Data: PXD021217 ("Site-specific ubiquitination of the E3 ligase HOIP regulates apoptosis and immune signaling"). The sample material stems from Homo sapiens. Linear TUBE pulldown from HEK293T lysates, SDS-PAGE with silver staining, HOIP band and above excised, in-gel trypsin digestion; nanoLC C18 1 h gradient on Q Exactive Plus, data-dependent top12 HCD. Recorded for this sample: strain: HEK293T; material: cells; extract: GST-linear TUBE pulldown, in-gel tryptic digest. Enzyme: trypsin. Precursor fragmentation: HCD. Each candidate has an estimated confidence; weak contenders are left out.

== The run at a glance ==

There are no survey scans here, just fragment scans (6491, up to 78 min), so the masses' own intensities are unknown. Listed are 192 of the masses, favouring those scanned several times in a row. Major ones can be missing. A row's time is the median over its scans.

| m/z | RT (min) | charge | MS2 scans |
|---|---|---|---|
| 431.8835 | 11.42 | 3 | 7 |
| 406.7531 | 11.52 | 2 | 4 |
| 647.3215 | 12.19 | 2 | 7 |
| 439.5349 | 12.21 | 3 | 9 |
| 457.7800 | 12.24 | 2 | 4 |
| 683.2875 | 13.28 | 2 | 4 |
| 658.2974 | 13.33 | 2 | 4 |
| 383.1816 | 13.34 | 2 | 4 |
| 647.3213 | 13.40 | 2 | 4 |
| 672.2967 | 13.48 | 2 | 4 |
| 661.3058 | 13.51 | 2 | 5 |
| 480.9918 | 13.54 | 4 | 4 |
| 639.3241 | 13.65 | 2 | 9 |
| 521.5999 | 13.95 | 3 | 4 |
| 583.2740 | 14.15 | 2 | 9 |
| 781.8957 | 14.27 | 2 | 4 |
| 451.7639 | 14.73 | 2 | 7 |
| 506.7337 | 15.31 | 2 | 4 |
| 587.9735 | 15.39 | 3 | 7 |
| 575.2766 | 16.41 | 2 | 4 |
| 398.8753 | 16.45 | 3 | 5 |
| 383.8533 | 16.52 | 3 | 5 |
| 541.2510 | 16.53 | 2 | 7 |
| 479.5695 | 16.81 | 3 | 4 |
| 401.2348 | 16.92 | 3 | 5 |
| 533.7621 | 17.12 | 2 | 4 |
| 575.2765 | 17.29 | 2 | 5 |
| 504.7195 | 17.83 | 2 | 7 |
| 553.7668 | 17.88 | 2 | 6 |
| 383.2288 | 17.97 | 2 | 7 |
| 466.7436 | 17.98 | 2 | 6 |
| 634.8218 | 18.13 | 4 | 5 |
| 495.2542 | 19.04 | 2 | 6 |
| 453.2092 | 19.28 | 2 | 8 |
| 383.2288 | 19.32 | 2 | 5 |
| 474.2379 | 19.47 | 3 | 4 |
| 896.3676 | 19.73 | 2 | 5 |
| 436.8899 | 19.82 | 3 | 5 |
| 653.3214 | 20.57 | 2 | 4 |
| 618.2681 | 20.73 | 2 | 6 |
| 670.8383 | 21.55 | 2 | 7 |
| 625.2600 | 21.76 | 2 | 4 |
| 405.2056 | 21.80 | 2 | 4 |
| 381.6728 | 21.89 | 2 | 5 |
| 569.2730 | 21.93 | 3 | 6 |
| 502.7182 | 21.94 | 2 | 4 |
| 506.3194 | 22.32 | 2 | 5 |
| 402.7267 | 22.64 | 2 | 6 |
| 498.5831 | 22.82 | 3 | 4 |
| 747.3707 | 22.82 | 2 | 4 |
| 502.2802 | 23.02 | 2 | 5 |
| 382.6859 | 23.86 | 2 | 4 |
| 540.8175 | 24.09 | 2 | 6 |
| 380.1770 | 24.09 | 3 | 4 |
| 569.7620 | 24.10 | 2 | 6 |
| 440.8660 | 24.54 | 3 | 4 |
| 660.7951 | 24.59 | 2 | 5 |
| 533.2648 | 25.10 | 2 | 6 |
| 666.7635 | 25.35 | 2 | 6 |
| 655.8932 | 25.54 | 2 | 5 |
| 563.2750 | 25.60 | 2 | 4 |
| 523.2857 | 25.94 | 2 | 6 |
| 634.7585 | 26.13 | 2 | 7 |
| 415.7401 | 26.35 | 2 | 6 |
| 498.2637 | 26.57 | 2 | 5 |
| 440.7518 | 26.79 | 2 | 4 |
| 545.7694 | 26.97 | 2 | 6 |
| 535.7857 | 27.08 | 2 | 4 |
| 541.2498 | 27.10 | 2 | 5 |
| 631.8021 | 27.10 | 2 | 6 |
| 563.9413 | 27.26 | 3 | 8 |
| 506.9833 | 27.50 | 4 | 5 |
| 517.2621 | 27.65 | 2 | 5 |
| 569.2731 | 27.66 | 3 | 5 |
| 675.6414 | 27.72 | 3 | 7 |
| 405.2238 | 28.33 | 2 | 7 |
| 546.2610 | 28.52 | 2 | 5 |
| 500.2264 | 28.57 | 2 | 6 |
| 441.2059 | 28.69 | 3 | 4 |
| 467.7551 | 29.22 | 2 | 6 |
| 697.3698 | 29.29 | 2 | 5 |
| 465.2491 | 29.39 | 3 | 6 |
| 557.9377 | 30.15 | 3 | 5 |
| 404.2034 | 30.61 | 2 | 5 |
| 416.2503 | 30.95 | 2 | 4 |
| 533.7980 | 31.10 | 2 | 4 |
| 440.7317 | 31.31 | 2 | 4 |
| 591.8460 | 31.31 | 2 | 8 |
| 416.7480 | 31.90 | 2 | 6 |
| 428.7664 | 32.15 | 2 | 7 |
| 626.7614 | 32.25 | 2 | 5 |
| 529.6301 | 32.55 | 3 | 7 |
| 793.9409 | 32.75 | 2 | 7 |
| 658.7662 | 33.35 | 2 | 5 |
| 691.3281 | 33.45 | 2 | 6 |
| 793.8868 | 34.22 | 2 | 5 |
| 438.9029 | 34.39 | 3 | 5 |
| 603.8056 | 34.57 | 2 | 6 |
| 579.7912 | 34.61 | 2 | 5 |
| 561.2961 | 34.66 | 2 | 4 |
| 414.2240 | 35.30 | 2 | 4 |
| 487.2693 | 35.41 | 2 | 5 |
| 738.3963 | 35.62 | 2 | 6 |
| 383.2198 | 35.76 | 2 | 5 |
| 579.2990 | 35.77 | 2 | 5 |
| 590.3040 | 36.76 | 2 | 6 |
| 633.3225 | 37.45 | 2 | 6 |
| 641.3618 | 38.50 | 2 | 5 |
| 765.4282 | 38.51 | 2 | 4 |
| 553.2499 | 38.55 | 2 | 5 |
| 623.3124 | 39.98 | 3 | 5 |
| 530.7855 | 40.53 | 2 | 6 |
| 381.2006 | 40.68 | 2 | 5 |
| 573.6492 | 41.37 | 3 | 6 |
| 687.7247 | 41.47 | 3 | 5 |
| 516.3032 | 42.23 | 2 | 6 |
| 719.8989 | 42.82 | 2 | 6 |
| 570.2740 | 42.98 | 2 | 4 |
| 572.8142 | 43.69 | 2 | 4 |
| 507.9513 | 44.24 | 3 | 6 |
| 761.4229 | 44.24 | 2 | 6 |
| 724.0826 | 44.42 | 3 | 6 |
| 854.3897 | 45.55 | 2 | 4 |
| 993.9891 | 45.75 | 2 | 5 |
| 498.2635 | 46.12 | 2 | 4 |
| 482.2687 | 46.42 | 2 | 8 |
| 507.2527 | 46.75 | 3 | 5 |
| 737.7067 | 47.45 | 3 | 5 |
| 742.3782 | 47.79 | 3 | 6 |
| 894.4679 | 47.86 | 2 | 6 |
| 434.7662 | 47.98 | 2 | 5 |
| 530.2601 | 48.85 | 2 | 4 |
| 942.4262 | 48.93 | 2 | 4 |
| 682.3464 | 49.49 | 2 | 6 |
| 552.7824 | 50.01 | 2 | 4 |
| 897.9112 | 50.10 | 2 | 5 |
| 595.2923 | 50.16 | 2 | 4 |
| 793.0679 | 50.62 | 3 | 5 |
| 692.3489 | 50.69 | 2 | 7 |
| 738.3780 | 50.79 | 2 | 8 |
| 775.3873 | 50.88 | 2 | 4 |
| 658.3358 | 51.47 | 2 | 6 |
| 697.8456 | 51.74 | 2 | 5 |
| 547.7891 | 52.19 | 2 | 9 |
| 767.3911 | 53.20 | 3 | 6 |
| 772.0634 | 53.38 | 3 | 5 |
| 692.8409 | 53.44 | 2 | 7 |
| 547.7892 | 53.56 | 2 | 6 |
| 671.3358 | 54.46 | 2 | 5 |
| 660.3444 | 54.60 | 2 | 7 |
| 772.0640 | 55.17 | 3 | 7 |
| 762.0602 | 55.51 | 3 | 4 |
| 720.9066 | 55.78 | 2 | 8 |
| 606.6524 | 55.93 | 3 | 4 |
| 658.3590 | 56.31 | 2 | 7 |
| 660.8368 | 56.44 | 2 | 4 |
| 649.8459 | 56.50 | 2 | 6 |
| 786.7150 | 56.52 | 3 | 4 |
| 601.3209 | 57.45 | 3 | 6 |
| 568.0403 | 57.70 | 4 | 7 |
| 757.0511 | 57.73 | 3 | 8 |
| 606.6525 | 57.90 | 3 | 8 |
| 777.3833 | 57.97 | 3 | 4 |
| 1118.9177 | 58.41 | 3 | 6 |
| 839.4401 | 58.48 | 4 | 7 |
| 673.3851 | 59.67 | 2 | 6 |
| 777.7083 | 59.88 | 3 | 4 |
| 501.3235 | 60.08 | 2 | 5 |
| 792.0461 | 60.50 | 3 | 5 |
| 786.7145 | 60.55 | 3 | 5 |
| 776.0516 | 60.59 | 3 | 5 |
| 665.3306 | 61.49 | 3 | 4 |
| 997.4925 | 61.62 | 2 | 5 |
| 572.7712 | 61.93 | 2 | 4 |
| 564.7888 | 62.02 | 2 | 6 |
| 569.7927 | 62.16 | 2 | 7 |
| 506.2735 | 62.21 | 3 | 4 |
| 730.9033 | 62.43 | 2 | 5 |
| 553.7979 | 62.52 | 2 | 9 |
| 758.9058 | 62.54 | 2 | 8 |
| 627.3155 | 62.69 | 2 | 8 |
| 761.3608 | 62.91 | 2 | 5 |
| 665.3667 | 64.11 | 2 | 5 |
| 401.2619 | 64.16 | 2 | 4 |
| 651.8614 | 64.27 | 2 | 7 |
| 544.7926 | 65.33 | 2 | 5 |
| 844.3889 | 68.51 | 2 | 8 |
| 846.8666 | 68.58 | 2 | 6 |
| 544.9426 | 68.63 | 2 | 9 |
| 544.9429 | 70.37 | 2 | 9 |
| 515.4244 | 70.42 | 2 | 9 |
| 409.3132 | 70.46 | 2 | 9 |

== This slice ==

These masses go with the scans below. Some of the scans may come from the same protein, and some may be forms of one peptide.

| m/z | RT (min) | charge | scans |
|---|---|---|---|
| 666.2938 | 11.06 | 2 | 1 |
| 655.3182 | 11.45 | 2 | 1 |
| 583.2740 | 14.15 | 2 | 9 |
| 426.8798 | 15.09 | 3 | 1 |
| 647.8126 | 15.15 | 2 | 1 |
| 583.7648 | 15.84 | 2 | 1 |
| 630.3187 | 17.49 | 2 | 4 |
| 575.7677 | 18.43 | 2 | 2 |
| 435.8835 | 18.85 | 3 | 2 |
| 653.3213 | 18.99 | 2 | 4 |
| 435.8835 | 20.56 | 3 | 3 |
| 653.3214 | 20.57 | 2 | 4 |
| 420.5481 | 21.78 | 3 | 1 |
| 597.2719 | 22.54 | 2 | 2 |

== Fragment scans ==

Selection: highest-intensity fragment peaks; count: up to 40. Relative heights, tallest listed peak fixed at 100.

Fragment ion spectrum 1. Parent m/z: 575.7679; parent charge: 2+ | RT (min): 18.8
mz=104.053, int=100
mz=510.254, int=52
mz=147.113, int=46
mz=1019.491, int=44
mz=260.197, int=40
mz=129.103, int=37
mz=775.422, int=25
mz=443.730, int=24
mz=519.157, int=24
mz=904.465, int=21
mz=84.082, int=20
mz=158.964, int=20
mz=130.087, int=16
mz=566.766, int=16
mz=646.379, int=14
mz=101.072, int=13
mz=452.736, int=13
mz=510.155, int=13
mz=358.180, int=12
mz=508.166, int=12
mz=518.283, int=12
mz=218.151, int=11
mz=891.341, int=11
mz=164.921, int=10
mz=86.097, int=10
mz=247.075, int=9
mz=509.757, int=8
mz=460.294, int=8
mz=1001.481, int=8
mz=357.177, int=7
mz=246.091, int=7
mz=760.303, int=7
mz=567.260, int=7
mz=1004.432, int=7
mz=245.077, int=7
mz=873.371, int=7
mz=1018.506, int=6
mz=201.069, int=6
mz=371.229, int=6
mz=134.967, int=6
Assigned peaks:
84.082  imm K-17
86.097  imm L/I
104.053  imm M
129.103  y1-18
130.087  y1-17
147.113  y1
245.077  int N[+0.9840]E
247.075  b2
260.197  y2
371.229  y3-18
443.730  y7-18^2+
452.736  y7^2+
510.254  y8^2+
518.283  y4
566.766  prec-18^2+
567.260  prec-17^2+
646.379  y5
775.422  y6
891.341  b7
904.465  y7
1001.481  y8-18
1004.432  b8
1019.491  y8
First choice: MN[+0.9840]EEKEELK
Estimated confidence: 99%

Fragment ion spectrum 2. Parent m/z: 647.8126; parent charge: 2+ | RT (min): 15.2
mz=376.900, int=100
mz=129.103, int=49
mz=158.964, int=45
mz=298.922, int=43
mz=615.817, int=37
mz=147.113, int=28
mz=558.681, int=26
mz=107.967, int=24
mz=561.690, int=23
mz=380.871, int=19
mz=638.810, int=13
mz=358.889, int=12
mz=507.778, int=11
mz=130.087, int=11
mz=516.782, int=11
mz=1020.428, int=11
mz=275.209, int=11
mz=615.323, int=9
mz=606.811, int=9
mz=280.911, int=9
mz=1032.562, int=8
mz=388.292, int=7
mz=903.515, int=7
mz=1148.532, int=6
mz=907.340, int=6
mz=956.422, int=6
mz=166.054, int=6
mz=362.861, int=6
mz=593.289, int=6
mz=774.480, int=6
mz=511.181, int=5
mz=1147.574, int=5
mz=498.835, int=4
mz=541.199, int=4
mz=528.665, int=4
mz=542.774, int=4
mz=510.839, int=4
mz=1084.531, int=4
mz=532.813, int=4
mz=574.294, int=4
Assigned peaks:
129.103  y1-18
130.087  y1-17
147.113  y1
275.209  y2
388.292  y3
507.778  y8-18^2+
516.782  y8^2+
574.294  y9^2+
615.817  prec-64^2+
638.810  prec-18^2+
774.480  y6
903.515  y7
907.340  b7
956.422  b8-64
1020.428  b8
1032.562  y8
1147.574  y9
1148.532  b9
First choice: M[+15.9949]N[+0.9840]EEKEELKK
Estimated confidence: 99%

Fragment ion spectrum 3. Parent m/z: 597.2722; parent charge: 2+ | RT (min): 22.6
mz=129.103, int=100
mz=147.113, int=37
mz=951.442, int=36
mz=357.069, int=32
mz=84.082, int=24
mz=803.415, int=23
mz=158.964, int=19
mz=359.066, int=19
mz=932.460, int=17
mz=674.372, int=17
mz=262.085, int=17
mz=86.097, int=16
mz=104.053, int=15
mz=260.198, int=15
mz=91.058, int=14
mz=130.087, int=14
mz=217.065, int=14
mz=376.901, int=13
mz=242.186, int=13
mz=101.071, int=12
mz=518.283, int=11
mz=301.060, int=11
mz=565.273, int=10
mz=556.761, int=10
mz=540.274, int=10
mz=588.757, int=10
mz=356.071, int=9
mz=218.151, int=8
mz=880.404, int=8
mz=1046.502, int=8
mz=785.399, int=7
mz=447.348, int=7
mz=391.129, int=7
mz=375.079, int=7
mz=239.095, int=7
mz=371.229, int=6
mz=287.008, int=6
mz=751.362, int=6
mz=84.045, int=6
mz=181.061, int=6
Against scan 1, the neutral mass is about 43.01 Da heavier. Shared peaks include that scan's y1, y2 and y4.
Assigned peaks:
84.045  imm E-18
84.082  imm K-17
86.097  imm L/I
104.053  imm M
129.103  y1-18
130.087  y1-17
147.113  y1
242.186  y2-18
260.198  y2
262.085  b2
371.229  y3-18
391.129  b3
518.283  y4
565.273  prec-64^2+
588.757  prec-17^2+
674.372  y5
785.399  y6-18
803.415  y6
932.460  y7
1046.502  y8
First choice: M[+15.9949]NEEK[+27.9949]EELK
Estimated confidence: 90%

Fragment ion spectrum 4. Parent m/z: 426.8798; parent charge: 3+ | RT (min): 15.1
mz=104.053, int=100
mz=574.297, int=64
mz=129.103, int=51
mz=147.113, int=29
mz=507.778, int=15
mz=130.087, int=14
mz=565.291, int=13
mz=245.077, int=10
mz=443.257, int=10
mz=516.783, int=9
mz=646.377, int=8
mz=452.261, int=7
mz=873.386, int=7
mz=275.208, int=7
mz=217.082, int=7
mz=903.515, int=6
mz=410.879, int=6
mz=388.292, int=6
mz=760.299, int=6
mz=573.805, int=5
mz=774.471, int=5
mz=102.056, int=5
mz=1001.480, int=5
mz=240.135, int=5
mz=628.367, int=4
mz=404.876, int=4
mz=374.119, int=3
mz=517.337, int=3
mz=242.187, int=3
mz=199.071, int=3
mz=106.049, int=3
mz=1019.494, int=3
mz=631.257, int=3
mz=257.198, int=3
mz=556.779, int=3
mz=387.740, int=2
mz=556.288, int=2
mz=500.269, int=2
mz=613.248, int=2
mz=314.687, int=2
Compared with scan 2, the neutral mass is about 15.99 Da lighter. Shared peaks include scan 2's y1, y2, y3, y6, y7, y8^2+ and y9^2+.
Assigned peaks:
102.056  imm E
104.053  imm M
129.103  y1-18
130.087  y1-17
147.113  y1
217.082  int N[+0.9840]E-28
242.187  int LK
245.077  int N[+0.9840]E
257.198  y2-18
275.208  y2
314.687  y5-18^2+
374.119  int N[+0.9840]EE
387.740  y6^2+
388.292  y3
443.257  y7-18^2+
452.261  y7^2+
500.269  int KEEL
507.778  y8-18^2+
516.783  y8^2+
517.337  y4
565.291  y9-18^2+
574.297  y9^2+
628.367  y5-18
646.377  y5
774.471  y6
903.515  y7
First choice: MN[+0.9840]EEKEELKK
Estimated confidence: 99%

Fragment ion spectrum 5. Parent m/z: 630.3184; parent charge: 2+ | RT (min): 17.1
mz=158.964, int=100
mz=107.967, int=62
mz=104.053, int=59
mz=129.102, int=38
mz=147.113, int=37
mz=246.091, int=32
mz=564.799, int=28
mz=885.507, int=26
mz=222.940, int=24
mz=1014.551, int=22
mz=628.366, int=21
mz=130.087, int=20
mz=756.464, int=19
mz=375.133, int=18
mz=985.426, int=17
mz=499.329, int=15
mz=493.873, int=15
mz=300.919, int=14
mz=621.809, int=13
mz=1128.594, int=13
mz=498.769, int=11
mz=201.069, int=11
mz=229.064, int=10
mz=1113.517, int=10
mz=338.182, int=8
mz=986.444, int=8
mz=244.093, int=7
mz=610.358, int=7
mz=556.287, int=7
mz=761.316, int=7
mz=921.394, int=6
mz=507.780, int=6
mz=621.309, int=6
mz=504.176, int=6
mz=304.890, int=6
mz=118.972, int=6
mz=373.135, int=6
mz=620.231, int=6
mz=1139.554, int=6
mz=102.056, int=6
Compared with scan 1, the neutral mass is about 109.10 Da heavier. The peaks in common include that scan's y1. Moved by the same mass, divided by the ion's charge: scan 1's b8 to 1113.517 (b9 here), y8 to 1128.594 (y9 here), y8^2+ to 564.799 (y9^2+ here).
Assigned peaks:
102.056  imm E
104.053  imm M
129.102  y1-18
130.087  y1-17
147.113  y1
229.064  b2-17
244.093  int NE
246.091  b2
373.135  int NEE
375.133  b3
498.769  y8-18^2+
499.329  y4
504.176  b4
507.780  y8^2+
556.287  y9-17^2+
564.799  y9^2+
610.358  y5-18
621.309  prec-18^2+
621.809  prec-17^2+
628.366  y5
756.464  y6
761.316  b6
885.507  y7
985.426  b8
1014.551  y8
1113.517  b9
1128.594  y9
First choice: MNEEKEE[-18.0106]LKK
Estimated confidence: 85%

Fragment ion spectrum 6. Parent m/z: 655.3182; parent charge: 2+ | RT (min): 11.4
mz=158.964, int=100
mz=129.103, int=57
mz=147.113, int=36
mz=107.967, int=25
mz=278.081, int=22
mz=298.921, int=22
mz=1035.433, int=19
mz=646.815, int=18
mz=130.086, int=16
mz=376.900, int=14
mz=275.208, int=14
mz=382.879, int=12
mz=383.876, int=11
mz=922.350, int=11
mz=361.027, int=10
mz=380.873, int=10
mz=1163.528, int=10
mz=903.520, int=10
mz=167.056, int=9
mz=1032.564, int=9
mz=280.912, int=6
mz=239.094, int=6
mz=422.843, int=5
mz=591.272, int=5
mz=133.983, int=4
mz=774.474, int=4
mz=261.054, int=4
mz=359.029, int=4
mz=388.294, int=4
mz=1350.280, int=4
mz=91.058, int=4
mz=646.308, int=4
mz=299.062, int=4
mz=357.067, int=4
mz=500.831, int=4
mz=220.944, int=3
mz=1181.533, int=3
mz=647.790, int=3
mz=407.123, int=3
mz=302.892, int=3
Compared with scan 4, this peptide measures about 31.00 Da heavier. Recurring here: that scan's y1, y2, y3, y6 and y7.
Assigned peaks:
129.103  y1-18
130.086  y1-17
147.113  y1
261.054  b2-17
275.208  y2
278.081  b2
388.294  y3
407.123  b3
774.474  y6
903.520  y7
922.350  b7
1032.564  y8
1035.433  b8
1163.528  b9
First choice: M[+31.9898]NEEKEELKK
Estimated confidence: 90%

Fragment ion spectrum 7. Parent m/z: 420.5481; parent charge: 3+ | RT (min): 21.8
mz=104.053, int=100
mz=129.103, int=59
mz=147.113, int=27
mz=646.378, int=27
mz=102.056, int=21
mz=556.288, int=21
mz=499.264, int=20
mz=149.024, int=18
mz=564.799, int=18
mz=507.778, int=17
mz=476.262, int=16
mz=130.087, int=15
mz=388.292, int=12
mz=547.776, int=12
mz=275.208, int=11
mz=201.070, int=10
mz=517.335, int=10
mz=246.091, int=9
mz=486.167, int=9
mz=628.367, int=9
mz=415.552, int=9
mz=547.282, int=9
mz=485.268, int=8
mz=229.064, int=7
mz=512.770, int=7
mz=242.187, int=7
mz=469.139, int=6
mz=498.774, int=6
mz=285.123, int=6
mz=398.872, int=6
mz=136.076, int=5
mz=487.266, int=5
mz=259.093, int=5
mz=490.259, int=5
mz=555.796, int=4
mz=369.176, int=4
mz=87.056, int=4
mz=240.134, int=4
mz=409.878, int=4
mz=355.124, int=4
Assigned peaks:
87.056  imm N
102.056  imm E
104.053  imm M
129.103  y1-18
130.087  y1-17
147.113  y1
229.064  b2-17
240.134  int E[-18.0106]K
242.187  int LK
246.091  b2
259.093  int EE
275.208  y2
355.124  int NEE[-18.0106]
369.176  int EE[-18.0106]K
388.292  y3
469.139  b4-17
486.167  b4
498.774  y8-18^2+
499.264  y8-17^2+
507.778  y8^2+
517.335  y4
555.796  y9-18^2+
556.288  y9-17^2+
564.799  y9^2+
628.367  y5-18
646.378  y5
First choice: MNEE[-18.0106]KEELKK
Estimated confidence: 45%
Close rivals: MNE[-18.0106]EKEELKK (confidence 45%)
The fragments leave the site open.

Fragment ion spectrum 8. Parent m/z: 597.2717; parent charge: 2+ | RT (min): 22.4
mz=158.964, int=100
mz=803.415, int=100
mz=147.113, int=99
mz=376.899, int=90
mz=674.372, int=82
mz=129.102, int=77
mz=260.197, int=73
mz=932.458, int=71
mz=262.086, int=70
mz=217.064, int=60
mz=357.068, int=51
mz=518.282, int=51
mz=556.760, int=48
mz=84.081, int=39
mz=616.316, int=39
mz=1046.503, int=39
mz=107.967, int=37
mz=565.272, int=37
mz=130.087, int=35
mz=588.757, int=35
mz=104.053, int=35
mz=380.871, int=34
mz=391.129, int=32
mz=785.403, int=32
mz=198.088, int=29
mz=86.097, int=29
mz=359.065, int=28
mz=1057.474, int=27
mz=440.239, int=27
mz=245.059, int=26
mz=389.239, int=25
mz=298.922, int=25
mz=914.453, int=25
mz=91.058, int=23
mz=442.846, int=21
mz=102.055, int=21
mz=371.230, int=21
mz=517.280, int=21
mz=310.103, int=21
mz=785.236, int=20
The same precursor as scan 3 and at about the same time. The peaks in common include scan 3's b3, y1, y2, y4, y5, y6, y7 and y8.
Assigned peaks:
84.081  imm K-17
86.097  imm L/I
102.055  imm E
104.053  imm M
129.102  y1-18
130.087  y1-17
147.113  y1
198.088  b2-64
245.059  b2-17
260.197  y2
262.086  b2
371.230  y3-18
389.239  y3
391.129  b3
518.282  y4
565.272  prec-64^2+
588.757  prec-17^2+
674.372  y5
785.403  y6-18
803.415  y6
914.453  y7-18
932.458  y7
1046.503  y8
First choice: M[+15.9949]NEEK[+27.9949]EELK
Estimated confidence: 90%

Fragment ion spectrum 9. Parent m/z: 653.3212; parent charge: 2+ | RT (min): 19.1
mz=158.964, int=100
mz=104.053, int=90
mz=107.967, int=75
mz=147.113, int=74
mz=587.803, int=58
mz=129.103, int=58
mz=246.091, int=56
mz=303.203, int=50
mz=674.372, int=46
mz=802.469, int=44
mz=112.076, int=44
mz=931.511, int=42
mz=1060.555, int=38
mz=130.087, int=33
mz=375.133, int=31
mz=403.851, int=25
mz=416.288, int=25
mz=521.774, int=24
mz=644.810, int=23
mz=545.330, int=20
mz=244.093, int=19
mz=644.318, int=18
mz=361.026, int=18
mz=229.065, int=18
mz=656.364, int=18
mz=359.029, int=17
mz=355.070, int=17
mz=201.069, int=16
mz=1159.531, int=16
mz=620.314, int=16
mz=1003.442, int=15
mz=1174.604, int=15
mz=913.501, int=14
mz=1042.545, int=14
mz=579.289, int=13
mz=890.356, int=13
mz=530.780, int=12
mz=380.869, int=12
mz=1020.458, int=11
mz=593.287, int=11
Against scan 5, this peptide measures about 46.01 Da heavier. Shared peaks include that scan's b2, b3 and y1. Moved by the same mass: scan 5's b9 to 1159.531, y4 to 545.330, y5 to 674.372, y6 to 802.469, y7 to 931.511.
Assigned peaks:
104.053  imm M
129.103  y1-18
130.087  y1-17
147.113  y1
229.065  b2-17
244.093  int NE
246.091  b2
303.203  y2
375.133  b3
416.288  y3
521.774  y8-18^2+
530.780  y8^2+
545.330  y4
579.289  y9-17^2+
587.803  y9^2+
644.318  prec-18^2+
644.810  prec-17^2+
656.364  y5-18
674.372  y5
802.469  y6
890.356  b7
913.501  y7-18
931.511  y7
1003.442  b8
1042.545  y8-18
1060.555  y8
1159.531  b9
1174.604  y9
First choice: MNEEKEELK[+27.9949]K
Estimated confidence: 90%

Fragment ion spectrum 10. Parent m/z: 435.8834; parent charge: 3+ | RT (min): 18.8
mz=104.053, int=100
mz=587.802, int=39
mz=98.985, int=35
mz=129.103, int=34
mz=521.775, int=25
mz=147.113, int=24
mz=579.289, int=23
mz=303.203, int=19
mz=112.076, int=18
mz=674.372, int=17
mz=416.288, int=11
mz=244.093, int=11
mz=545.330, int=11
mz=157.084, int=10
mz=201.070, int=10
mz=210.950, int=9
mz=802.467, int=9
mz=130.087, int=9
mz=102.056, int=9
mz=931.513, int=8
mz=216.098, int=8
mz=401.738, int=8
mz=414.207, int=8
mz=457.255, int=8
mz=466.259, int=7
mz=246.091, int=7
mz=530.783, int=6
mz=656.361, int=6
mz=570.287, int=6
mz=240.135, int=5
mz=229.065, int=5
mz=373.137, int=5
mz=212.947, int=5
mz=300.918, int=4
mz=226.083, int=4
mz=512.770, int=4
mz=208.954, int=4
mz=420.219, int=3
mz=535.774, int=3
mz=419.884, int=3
The same neutral mass as scan 9, in a different charge state and at about the same time. Shared peaks include scan 9's y2, y3, y4, y5, y6, y7, y8^2+ and y9^2+.
Assigned peaks:
102.056  imm E
104.053  imm M
129.103  y1-18
130.087  y1-17
147.113  y1
216.098  int NE-28
226.083  int NE-18
229.065  b2-17
244.093  int NE
246.091  b2
303.203  y2
373.137  int NEE
401.738  y6^2+
416.288  y3
457.255  y7-18^2+
466.259  y7^2+
521.775  y8-18^2+
530.783  y8^2+
545.330  y4
579.289  y9-17^2+
587.802  y9^2+
656.361  y5-18
674.372  y5
802.467  y6
931.513  y7
First choice: MNEEKEELK[+27.9949]K
Estimated confidence: 90%

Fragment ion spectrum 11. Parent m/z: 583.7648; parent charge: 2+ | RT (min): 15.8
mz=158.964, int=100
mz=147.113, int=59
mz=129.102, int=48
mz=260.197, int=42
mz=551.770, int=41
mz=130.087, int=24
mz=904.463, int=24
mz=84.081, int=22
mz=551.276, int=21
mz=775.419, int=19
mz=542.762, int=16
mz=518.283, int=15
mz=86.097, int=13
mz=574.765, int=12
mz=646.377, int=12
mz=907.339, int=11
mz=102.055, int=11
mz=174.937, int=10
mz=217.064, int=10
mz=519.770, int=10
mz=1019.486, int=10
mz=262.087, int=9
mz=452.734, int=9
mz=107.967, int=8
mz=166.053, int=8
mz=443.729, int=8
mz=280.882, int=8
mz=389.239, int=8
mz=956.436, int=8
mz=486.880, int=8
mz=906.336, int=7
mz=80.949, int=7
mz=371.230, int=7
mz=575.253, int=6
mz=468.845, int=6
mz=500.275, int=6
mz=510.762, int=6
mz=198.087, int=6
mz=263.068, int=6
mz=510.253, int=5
Against scan 1, this peptide measures about 15.99 Da heavier. Recurring here: scan 1's y2, y4, y5, y6, y7, y7^2+, y8 and y8^2+. Moved by the same mass: that scan's b2 to 263.068, b7 to 907.339.
Assigned peaks:
84.081  imm K-17
86.097  imm L/I
102.055  imm E
129.102  y1-18
130.087  y1-17
147.113  y1
260.197  y2
263.068  b2
371.230  y3-18
389.239  y3
443.729  y7-18^2+
452.734  y7^2+
500.275  y4-18
510.253  y8^2+
518.283  y4
551.770  prec-64^2+
574.765  prec-18^2+
575.253  prec-17^2+
646.377  y5
775.419  y6
904.463  y7
907.339  b7
1019.486  y8
First choice: M[+15.9949]N[+0.9840]EEKEELK
Estimated confidence: 99%

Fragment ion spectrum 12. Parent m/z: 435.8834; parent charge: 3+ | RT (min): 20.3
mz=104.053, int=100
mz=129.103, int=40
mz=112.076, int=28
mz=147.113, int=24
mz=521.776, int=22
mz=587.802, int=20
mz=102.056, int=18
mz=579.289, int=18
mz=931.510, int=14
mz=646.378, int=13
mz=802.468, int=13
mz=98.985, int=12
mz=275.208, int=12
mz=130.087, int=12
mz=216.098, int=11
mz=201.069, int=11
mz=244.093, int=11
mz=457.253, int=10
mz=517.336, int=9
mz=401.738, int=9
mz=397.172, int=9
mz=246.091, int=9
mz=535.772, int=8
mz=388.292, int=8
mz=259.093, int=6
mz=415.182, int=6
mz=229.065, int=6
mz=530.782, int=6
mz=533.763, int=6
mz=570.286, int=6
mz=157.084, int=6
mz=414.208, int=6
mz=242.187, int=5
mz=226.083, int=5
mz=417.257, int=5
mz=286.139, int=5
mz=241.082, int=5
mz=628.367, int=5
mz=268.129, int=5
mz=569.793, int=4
Same precursor as scan 10, but 2 min later. A modification may sit on another residue here, which would move the fragments between the two sites. The peaks in common include that scan's b2, y1, y6, y6^2+, y7, y8^2+ and y9^2+.
Assigned peaks:
102.056  imm E
104.053  imm M
129.103  y1-18
130.087  y1-17
147.113  y1
216.098  int NE-28
226.083  int NE-18
229.065  b2-17
241.082  int EE-18
242.187  int LK
244.093  int NE
246.091  b2
259.093  int EE
268.129  int EK[+27.9949]-18
275.208  y2
286.139  int EK[+27.9949]
388.292  y3
397.172  int EEK[+27.9949]-18
401.738  y6^2+
415.182  int EEK[+27.9949]
457.253  y7-18^2+
517.336  y4
521.776  y8-18^2+
530.782  y8^2+
579.289  y9-17^2+
587.802  y9^2+
628.367  y5-18
646.378  y5
802.468  y6
931.510  y7
First choice: MNEEK[+27.9949]EELKK
Estimated confidence: 90%

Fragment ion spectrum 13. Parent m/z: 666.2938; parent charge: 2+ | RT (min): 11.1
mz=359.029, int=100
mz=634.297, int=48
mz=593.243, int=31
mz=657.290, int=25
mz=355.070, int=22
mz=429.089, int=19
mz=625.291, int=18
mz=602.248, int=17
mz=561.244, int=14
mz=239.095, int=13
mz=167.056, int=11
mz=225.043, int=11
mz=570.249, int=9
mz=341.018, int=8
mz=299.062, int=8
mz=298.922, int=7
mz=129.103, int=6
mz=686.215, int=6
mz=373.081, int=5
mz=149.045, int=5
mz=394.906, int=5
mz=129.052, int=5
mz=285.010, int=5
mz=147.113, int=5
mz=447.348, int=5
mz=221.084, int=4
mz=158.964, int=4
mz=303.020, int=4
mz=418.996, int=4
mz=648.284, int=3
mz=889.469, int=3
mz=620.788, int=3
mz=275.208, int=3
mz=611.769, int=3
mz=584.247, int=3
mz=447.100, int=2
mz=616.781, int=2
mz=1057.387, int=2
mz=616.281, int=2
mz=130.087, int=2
Assigned peaks: no assignments
First choice: no reliable match

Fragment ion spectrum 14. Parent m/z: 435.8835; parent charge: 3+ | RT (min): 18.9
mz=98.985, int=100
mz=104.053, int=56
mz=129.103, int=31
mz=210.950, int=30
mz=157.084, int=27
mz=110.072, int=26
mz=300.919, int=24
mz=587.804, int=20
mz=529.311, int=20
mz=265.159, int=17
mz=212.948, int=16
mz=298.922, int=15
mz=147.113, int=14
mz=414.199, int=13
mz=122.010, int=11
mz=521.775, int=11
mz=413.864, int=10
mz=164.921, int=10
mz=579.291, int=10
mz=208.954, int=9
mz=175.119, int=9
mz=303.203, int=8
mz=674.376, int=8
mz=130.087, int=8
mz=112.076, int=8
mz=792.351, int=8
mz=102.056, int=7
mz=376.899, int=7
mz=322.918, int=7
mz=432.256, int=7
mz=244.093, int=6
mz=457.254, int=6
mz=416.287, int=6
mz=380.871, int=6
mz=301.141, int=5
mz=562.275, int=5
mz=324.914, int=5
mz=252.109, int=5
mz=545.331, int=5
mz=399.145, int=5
Same precursor as scan 10 and at about the same time. Recurring here: that scan's y1, y2, y3, y4, y5 and y9^2+.
Assigned peaks:
102.056  imm E
104.053  imm M
129.103  y1-18
130.087  y1-17
147.113  y1
303.203  y2
416.287  y3
457.254  y7-18^2+
521.775  y8-18^2+
545.331  y4
579.291  y9-17^2+
587.804  y9^2+
674.376  y5
First choice: MNEEKEELK[+27.9949]K
Estimated confidence: 90%

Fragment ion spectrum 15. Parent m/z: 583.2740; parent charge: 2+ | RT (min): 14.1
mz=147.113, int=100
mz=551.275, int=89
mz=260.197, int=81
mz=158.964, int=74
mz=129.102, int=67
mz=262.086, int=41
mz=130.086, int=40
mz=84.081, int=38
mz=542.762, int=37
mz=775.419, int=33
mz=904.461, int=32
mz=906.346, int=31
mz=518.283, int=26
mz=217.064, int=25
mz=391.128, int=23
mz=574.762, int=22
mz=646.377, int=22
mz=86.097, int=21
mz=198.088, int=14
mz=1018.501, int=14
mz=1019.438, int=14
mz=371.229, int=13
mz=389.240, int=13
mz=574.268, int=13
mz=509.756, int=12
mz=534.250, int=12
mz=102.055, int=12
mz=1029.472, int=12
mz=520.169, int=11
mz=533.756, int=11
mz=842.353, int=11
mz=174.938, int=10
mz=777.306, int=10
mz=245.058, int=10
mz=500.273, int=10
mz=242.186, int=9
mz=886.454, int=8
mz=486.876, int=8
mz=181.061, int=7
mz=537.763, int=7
Relative to scan 11, the neutral mass is about 0.98 Da lighter. Shared peaks include that scan's y1, y2, y3, y4, y5, y6 and y7. Moved by the same mass, divided by the ion's charge: scan 11's b2 to 262.086, b7 to 906.346, y8 to 1018.501, y8^2+ to 509.756.
Assigned peaks:
84.081  imm K-17
86.097  imm L/I
102.055  imm E
129.102  y1-18
130.086  y1-17
147.113  y1
198.088  b2-64
242.186  y2-18
245.058  b2-17
260.197  y2
262.086  b2
371.229  y3-18
389.240  y3
391.128  b3
500.273  y4-18
509.756  y8^2+
518.283  y4
520.169  b4
551.275  prec-64^2+
574.268  prec-18^2+
574.762  prec-17^2+
646.377  y5
775.419  y6
777.306  b6
842.353  b7-64
886.454  y7-18
904.461  y7
906.346  b7
1018.501  y8
1019.438  b8
First choice: M[+15.9949]NEEKEELK
Estimated confidence: 99%

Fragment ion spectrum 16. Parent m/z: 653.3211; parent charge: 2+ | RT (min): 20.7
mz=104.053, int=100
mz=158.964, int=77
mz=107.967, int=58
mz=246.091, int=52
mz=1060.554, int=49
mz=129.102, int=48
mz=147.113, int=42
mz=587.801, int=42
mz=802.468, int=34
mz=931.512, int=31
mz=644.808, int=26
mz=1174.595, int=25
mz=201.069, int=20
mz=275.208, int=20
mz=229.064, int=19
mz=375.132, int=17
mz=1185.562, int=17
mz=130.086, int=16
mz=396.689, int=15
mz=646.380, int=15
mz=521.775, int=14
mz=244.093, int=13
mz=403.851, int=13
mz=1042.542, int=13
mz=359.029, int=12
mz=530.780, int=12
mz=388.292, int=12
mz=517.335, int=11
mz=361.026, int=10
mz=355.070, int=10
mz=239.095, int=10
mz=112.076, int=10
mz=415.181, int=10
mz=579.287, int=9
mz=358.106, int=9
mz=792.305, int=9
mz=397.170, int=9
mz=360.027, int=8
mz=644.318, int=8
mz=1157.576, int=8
The same precursor as scan 9, but 2 min later. A modification may sit on another residue here, which would move the fragments between the two sites. The peaks in common include scan 9's b3, y1, y6, y7, y8, y8^2+, y9 and y9^2+.
Assigned peaks:
104.053  imm M
129.102  y1-18
130.086  y1-17
147.113  y1
229.064  b2-17
244.093  int NE
246.091  b2
275.208  y2
358.106  b3-17
375.132  b3
388.292  y3
397.170  int EEK[+27.9949]-18
415.181  int EEK[+27.9949]
517.335  y4
521.775  y8-18^2+
530.780  y8^2+
579.287  y9-17^2+
587.801  y9^2+
644.318  prec-18^2+
644.808  prec-17^2+
646.380  y5
802.468  y6
931.512  y7
1042.542  y8-18
1060.554  y8
1157.576  y9-17
1174.595  y9
First choice: MNEEK[+27.9949]EELKK
Estimated confidence: 90%

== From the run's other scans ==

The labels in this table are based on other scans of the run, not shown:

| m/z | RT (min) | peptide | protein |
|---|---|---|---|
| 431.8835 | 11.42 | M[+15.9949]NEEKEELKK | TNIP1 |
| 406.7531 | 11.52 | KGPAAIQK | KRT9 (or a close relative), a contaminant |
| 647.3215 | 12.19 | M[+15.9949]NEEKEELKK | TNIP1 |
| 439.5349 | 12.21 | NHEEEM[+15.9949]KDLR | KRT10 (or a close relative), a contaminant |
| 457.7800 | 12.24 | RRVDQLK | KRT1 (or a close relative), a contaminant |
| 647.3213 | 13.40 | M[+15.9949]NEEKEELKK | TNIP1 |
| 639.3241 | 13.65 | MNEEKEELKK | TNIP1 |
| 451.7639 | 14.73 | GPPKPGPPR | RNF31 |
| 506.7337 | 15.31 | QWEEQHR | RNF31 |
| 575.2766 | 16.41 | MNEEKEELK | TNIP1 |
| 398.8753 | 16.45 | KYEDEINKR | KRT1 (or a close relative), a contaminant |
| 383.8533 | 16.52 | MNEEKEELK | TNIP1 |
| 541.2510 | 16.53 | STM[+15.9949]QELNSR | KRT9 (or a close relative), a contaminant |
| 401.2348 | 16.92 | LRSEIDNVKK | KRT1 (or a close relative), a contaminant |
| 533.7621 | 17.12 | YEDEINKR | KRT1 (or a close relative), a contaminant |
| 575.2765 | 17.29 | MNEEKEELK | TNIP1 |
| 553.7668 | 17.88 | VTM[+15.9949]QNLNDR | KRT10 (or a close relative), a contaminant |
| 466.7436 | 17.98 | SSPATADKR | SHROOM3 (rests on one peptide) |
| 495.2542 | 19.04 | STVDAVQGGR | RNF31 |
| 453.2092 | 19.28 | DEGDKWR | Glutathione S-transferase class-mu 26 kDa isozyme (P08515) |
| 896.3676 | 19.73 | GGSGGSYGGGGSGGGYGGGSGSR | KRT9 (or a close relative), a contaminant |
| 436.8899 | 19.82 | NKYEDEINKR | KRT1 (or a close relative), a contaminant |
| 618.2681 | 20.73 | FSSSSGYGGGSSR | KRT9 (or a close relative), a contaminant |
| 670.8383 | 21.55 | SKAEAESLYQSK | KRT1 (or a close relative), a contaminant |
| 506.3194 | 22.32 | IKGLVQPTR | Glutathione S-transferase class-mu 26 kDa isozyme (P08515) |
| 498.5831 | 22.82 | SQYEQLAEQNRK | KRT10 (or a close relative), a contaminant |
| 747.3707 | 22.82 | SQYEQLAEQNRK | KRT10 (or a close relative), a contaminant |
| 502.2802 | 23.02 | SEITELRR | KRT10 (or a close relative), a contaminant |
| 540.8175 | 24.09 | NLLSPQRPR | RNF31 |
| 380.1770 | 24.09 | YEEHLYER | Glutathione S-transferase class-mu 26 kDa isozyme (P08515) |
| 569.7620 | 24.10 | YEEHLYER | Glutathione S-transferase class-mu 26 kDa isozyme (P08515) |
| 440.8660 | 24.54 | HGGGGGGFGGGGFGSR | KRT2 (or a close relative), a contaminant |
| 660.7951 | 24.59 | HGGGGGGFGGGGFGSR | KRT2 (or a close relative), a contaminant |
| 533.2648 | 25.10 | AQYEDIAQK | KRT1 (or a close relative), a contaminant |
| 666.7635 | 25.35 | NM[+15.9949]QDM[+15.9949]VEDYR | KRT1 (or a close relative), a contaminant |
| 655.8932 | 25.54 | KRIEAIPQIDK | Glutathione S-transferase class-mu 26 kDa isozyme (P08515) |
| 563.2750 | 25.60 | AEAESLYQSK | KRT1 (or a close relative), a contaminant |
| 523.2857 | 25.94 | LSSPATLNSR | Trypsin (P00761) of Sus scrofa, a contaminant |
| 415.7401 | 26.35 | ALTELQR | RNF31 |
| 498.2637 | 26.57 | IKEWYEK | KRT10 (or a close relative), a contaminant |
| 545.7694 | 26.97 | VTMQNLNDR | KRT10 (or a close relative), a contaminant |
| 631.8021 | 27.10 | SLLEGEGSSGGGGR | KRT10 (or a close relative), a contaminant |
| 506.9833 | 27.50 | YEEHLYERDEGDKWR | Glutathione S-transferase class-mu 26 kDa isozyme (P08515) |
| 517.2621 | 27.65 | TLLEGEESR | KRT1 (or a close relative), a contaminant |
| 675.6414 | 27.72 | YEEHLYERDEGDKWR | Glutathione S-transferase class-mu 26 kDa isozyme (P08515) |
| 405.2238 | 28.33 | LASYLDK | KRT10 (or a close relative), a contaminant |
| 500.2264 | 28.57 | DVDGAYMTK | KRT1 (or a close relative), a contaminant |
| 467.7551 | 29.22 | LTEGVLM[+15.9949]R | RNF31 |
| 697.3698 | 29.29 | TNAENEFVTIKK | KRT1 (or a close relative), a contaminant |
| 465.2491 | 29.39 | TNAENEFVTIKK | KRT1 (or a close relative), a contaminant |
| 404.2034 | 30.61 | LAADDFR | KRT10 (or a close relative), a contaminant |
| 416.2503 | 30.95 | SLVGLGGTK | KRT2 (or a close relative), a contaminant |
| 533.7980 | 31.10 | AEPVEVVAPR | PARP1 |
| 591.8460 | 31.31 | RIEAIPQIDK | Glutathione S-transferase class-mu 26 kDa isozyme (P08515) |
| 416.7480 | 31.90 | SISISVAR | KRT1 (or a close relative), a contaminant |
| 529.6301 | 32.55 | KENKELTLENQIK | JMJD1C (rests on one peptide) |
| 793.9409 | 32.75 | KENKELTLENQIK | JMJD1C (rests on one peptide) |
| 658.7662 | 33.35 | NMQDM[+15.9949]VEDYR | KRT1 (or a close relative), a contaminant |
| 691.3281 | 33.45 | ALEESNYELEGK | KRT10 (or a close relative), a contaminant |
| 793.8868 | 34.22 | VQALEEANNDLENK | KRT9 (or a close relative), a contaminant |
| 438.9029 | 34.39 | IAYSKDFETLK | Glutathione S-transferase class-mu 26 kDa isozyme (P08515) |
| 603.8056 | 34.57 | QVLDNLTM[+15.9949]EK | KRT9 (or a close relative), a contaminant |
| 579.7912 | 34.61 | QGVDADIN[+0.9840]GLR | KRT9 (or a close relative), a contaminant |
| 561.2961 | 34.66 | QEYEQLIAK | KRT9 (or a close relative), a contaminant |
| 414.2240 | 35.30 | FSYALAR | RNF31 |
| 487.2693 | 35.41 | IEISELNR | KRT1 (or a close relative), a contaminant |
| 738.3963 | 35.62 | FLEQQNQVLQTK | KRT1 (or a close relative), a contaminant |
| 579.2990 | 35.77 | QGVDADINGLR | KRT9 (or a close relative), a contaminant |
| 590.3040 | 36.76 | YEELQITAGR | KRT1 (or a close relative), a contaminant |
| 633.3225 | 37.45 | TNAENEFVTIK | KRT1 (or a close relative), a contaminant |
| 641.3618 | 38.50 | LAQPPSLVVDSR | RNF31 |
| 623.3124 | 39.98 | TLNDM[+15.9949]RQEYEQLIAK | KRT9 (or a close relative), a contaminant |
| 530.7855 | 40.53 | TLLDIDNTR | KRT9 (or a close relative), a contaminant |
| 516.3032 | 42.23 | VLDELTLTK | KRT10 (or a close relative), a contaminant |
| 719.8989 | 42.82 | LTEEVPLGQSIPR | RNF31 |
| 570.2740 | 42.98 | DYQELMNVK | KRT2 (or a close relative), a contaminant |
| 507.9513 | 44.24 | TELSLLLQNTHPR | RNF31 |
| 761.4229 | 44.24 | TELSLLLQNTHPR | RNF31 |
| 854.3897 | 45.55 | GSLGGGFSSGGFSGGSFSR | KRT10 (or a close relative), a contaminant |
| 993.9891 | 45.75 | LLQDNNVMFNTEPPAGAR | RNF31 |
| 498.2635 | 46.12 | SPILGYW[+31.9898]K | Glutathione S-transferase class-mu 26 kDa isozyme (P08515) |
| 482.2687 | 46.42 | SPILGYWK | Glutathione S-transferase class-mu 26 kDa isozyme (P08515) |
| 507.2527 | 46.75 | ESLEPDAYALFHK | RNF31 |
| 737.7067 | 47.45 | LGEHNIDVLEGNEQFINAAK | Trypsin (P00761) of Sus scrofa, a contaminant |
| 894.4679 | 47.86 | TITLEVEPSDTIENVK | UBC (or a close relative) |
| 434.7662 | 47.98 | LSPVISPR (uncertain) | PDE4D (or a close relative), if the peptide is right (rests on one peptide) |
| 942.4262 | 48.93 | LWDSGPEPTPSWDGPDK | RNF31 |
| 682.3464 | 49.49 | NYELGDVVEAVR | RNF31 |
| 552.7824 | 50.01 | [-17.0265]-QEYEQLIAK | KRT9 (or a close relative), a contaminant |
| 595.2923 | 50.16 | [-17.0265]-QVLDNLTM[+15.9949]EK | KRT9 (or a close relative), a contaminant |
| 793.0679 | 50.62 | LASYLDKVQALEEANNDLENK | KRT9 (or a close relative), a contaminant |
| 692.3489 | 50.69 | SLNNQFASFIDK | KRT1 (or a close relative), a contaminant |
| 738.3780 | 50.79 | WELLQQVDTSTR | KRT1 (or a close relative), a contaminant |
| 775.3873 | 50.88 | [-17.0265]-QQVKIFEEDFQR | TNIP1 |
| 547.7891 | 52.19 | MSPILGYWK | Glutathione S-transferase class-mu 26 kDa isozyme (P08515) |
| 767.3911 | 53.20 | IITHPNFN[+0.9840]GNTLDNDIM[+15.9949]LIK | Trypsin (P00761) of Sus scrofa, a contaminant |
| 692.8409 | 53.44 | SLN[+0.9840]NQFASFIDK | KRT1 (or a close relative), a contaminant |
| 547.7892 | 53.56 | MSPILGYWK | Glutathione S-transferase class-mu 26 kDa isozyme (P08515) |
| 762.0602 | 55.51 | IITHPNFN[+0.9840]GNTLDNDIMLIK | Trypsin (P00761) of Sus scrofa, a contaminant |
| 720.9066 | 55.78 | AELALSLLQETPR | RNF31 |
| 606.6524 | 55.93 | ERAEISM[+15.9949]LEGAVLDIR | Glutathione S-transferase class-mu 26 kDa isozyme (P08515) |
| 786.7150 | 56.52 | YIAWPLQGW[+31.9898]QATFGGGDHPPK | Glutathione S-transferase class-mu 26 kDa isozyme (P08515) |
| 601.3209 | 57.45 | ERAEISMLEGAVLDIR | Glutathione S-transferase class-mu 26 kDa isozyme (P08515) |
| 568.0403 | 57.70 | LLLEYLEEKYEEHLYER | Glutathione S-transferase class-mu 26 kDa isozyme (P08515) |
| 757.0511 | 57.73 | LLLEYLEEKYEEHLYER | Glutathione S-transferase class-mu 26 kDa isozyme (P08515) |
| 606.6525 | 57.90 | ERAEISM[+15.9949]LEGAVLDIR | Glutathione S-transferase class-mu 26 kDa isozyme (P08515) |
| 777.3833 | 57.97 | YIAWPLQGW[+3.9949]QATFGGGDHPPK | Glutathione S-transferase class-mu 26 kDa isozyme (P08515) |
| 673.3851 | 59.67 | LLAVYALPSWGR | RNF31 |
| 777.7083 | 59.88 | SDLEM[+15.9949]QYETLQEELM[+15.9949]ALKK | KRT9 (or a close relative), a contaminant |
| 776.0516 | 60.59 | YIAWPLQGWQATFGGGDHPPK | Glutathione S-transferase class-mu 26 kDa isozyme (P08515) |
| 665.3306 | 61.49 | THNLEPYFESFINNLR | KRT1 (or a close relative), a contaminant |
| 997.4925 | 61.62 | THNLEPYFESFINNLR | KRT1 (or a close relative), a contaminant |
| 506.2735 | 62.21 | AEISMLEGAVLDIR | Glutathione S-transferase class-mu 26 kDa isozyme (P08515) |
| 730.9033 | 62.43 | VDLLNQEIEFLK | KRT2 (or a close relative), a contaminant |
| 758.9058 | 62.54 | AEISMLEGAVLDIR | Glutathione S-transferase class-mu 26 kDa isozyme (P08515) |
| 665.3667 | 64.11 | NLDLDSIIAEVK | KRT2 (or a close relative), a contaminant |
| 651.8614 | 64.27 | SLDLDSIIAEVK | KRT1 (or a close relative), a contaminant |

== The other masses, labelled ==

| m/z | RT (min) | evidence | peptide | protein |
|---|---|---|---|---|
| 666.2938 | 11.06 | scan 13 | unassigned | - |
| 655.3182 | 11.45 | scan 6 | M[+31.9898]NEEKEELKK | TNIP1 |
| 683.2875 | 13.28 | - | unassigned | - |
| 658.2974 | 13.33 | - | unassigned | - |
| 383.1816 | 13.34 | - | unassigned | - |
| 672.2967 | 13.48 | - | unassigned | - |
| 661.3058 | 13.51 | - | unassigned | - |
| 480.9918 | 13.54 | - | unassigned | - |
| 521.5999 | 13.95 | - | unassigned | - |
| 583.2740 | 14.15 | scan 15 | M[+15.9949]NEEKEELK | TNIP1 |
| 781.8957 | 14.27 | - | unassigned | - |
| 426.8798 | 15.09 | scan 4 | MN[+0.9840]EEKEELKK | TNIP1 |
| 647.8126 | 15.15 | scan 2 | M[+15.9949]N[+0.9840]EEKEELKK | TNIP1 |
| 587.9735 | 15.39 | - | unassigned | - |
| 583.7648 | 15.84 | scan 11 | M[+15.9949]N[+0.9840]EEKEELK | TNIP1 |
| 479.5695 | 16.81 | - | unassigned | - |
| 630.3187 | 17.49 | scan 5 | MNEEKEE[-18.0106]LKK | TNIP1 |
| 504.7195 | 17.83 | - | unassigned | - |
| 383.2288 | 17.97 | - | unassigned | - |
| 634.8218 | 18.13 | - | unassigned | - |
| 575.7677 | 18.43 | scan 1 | MN[+0.9840]EEKEELK | TNIP1 |
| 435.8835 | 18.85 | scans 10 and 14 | MNEEKEELK[+27.9949]K | TNIP1 |
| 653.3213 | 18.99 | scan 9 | MNEEKEELK[+27.9949]K | TNIP1 |
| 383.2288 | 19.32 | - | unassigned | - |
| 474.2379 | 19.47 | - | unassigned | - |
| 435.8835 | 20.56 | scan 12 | MNEEK[+27.9949]EELKK | TNIP1 |
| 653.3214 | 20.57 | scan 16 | MNEEK[+27.9949]EELKK | TNIP1 |
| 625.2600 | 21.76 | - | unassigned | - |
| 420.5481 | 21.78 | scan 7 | MNEE[-18.0106]KEELKK (site uncertain) | TNIP1 |
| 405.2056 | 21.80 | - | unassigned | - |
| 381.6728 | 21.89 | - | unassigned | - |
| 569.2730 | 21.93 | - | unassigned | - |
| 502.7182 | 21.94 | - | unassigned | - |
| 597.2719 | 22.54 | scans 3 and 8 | M[+15.9949]NEEK[+27.9949]EELK | TNIP1 |
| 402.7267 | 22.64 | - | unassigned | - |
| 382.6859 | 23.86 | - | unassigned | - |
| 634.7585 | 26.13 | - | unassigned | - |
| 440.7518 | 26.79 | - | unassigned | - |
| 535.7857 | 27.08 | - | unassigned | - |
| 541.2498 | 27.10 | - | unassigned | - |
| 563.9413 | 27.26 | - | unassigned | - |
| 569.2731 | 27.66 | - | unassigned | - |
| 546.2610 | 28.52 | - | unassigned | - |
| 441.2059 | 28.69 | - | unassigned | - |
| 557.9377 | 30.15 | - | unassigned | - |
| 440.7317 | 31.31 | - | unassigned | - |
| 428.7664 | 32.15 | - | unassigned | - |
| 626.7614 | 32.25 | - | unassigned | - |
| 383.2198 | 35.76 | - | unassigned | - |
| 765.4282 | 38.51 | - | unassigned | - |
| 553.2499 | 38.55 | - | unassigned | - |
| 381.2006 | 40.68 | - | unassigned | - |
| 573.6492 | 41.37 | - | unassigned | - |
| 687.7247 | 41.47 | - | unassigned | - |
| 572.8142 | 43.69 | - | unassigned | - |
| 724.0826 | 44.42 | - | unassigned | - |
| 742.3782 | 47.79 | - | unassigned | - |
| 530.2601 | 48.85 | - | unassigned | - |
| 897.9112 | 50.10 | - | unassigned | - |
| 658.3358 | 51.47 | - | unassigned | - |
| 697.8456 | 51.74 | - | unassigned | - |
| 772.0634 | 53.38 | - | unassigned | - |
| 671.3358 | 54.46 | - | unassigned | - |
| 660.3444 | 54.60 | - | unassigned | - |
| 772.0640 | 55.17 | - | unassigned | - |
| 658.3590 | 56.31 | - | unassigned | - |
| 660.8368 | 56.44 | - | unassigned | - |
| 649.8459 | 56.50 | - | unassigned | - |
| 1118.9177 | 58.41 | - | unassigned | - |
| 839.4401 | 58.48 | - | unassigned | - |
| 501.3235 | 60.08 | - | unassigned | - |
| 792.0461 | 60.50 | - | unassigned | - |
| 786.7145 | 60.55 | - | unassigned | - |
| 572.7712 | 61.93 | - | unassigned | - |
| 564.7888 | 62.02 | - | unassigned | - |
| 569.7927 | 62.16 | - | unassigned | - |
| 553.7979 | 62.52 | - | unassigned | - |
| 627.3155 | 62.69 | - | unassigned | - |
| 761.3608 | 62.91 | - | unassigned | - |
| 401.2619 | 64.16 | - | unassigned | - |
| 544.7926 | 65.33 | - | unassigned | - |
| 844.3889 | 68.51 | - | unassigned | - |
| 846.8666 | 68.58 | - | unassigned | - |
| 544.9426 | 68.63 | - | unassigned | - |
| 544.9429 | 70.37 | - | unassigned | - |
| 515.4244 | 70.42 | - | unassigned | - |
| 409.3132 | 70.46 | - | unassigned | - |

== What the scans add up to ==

- Scans 1, 2, 3, 4, 5, 6, 7, 8, 9, 10, 11, 12, 14, 15 and 16: 2 peptides of TNFAIP3-interacting protein 1 (TNIP1, Q15025). These scans cover residues 483-492 of its 636 residues.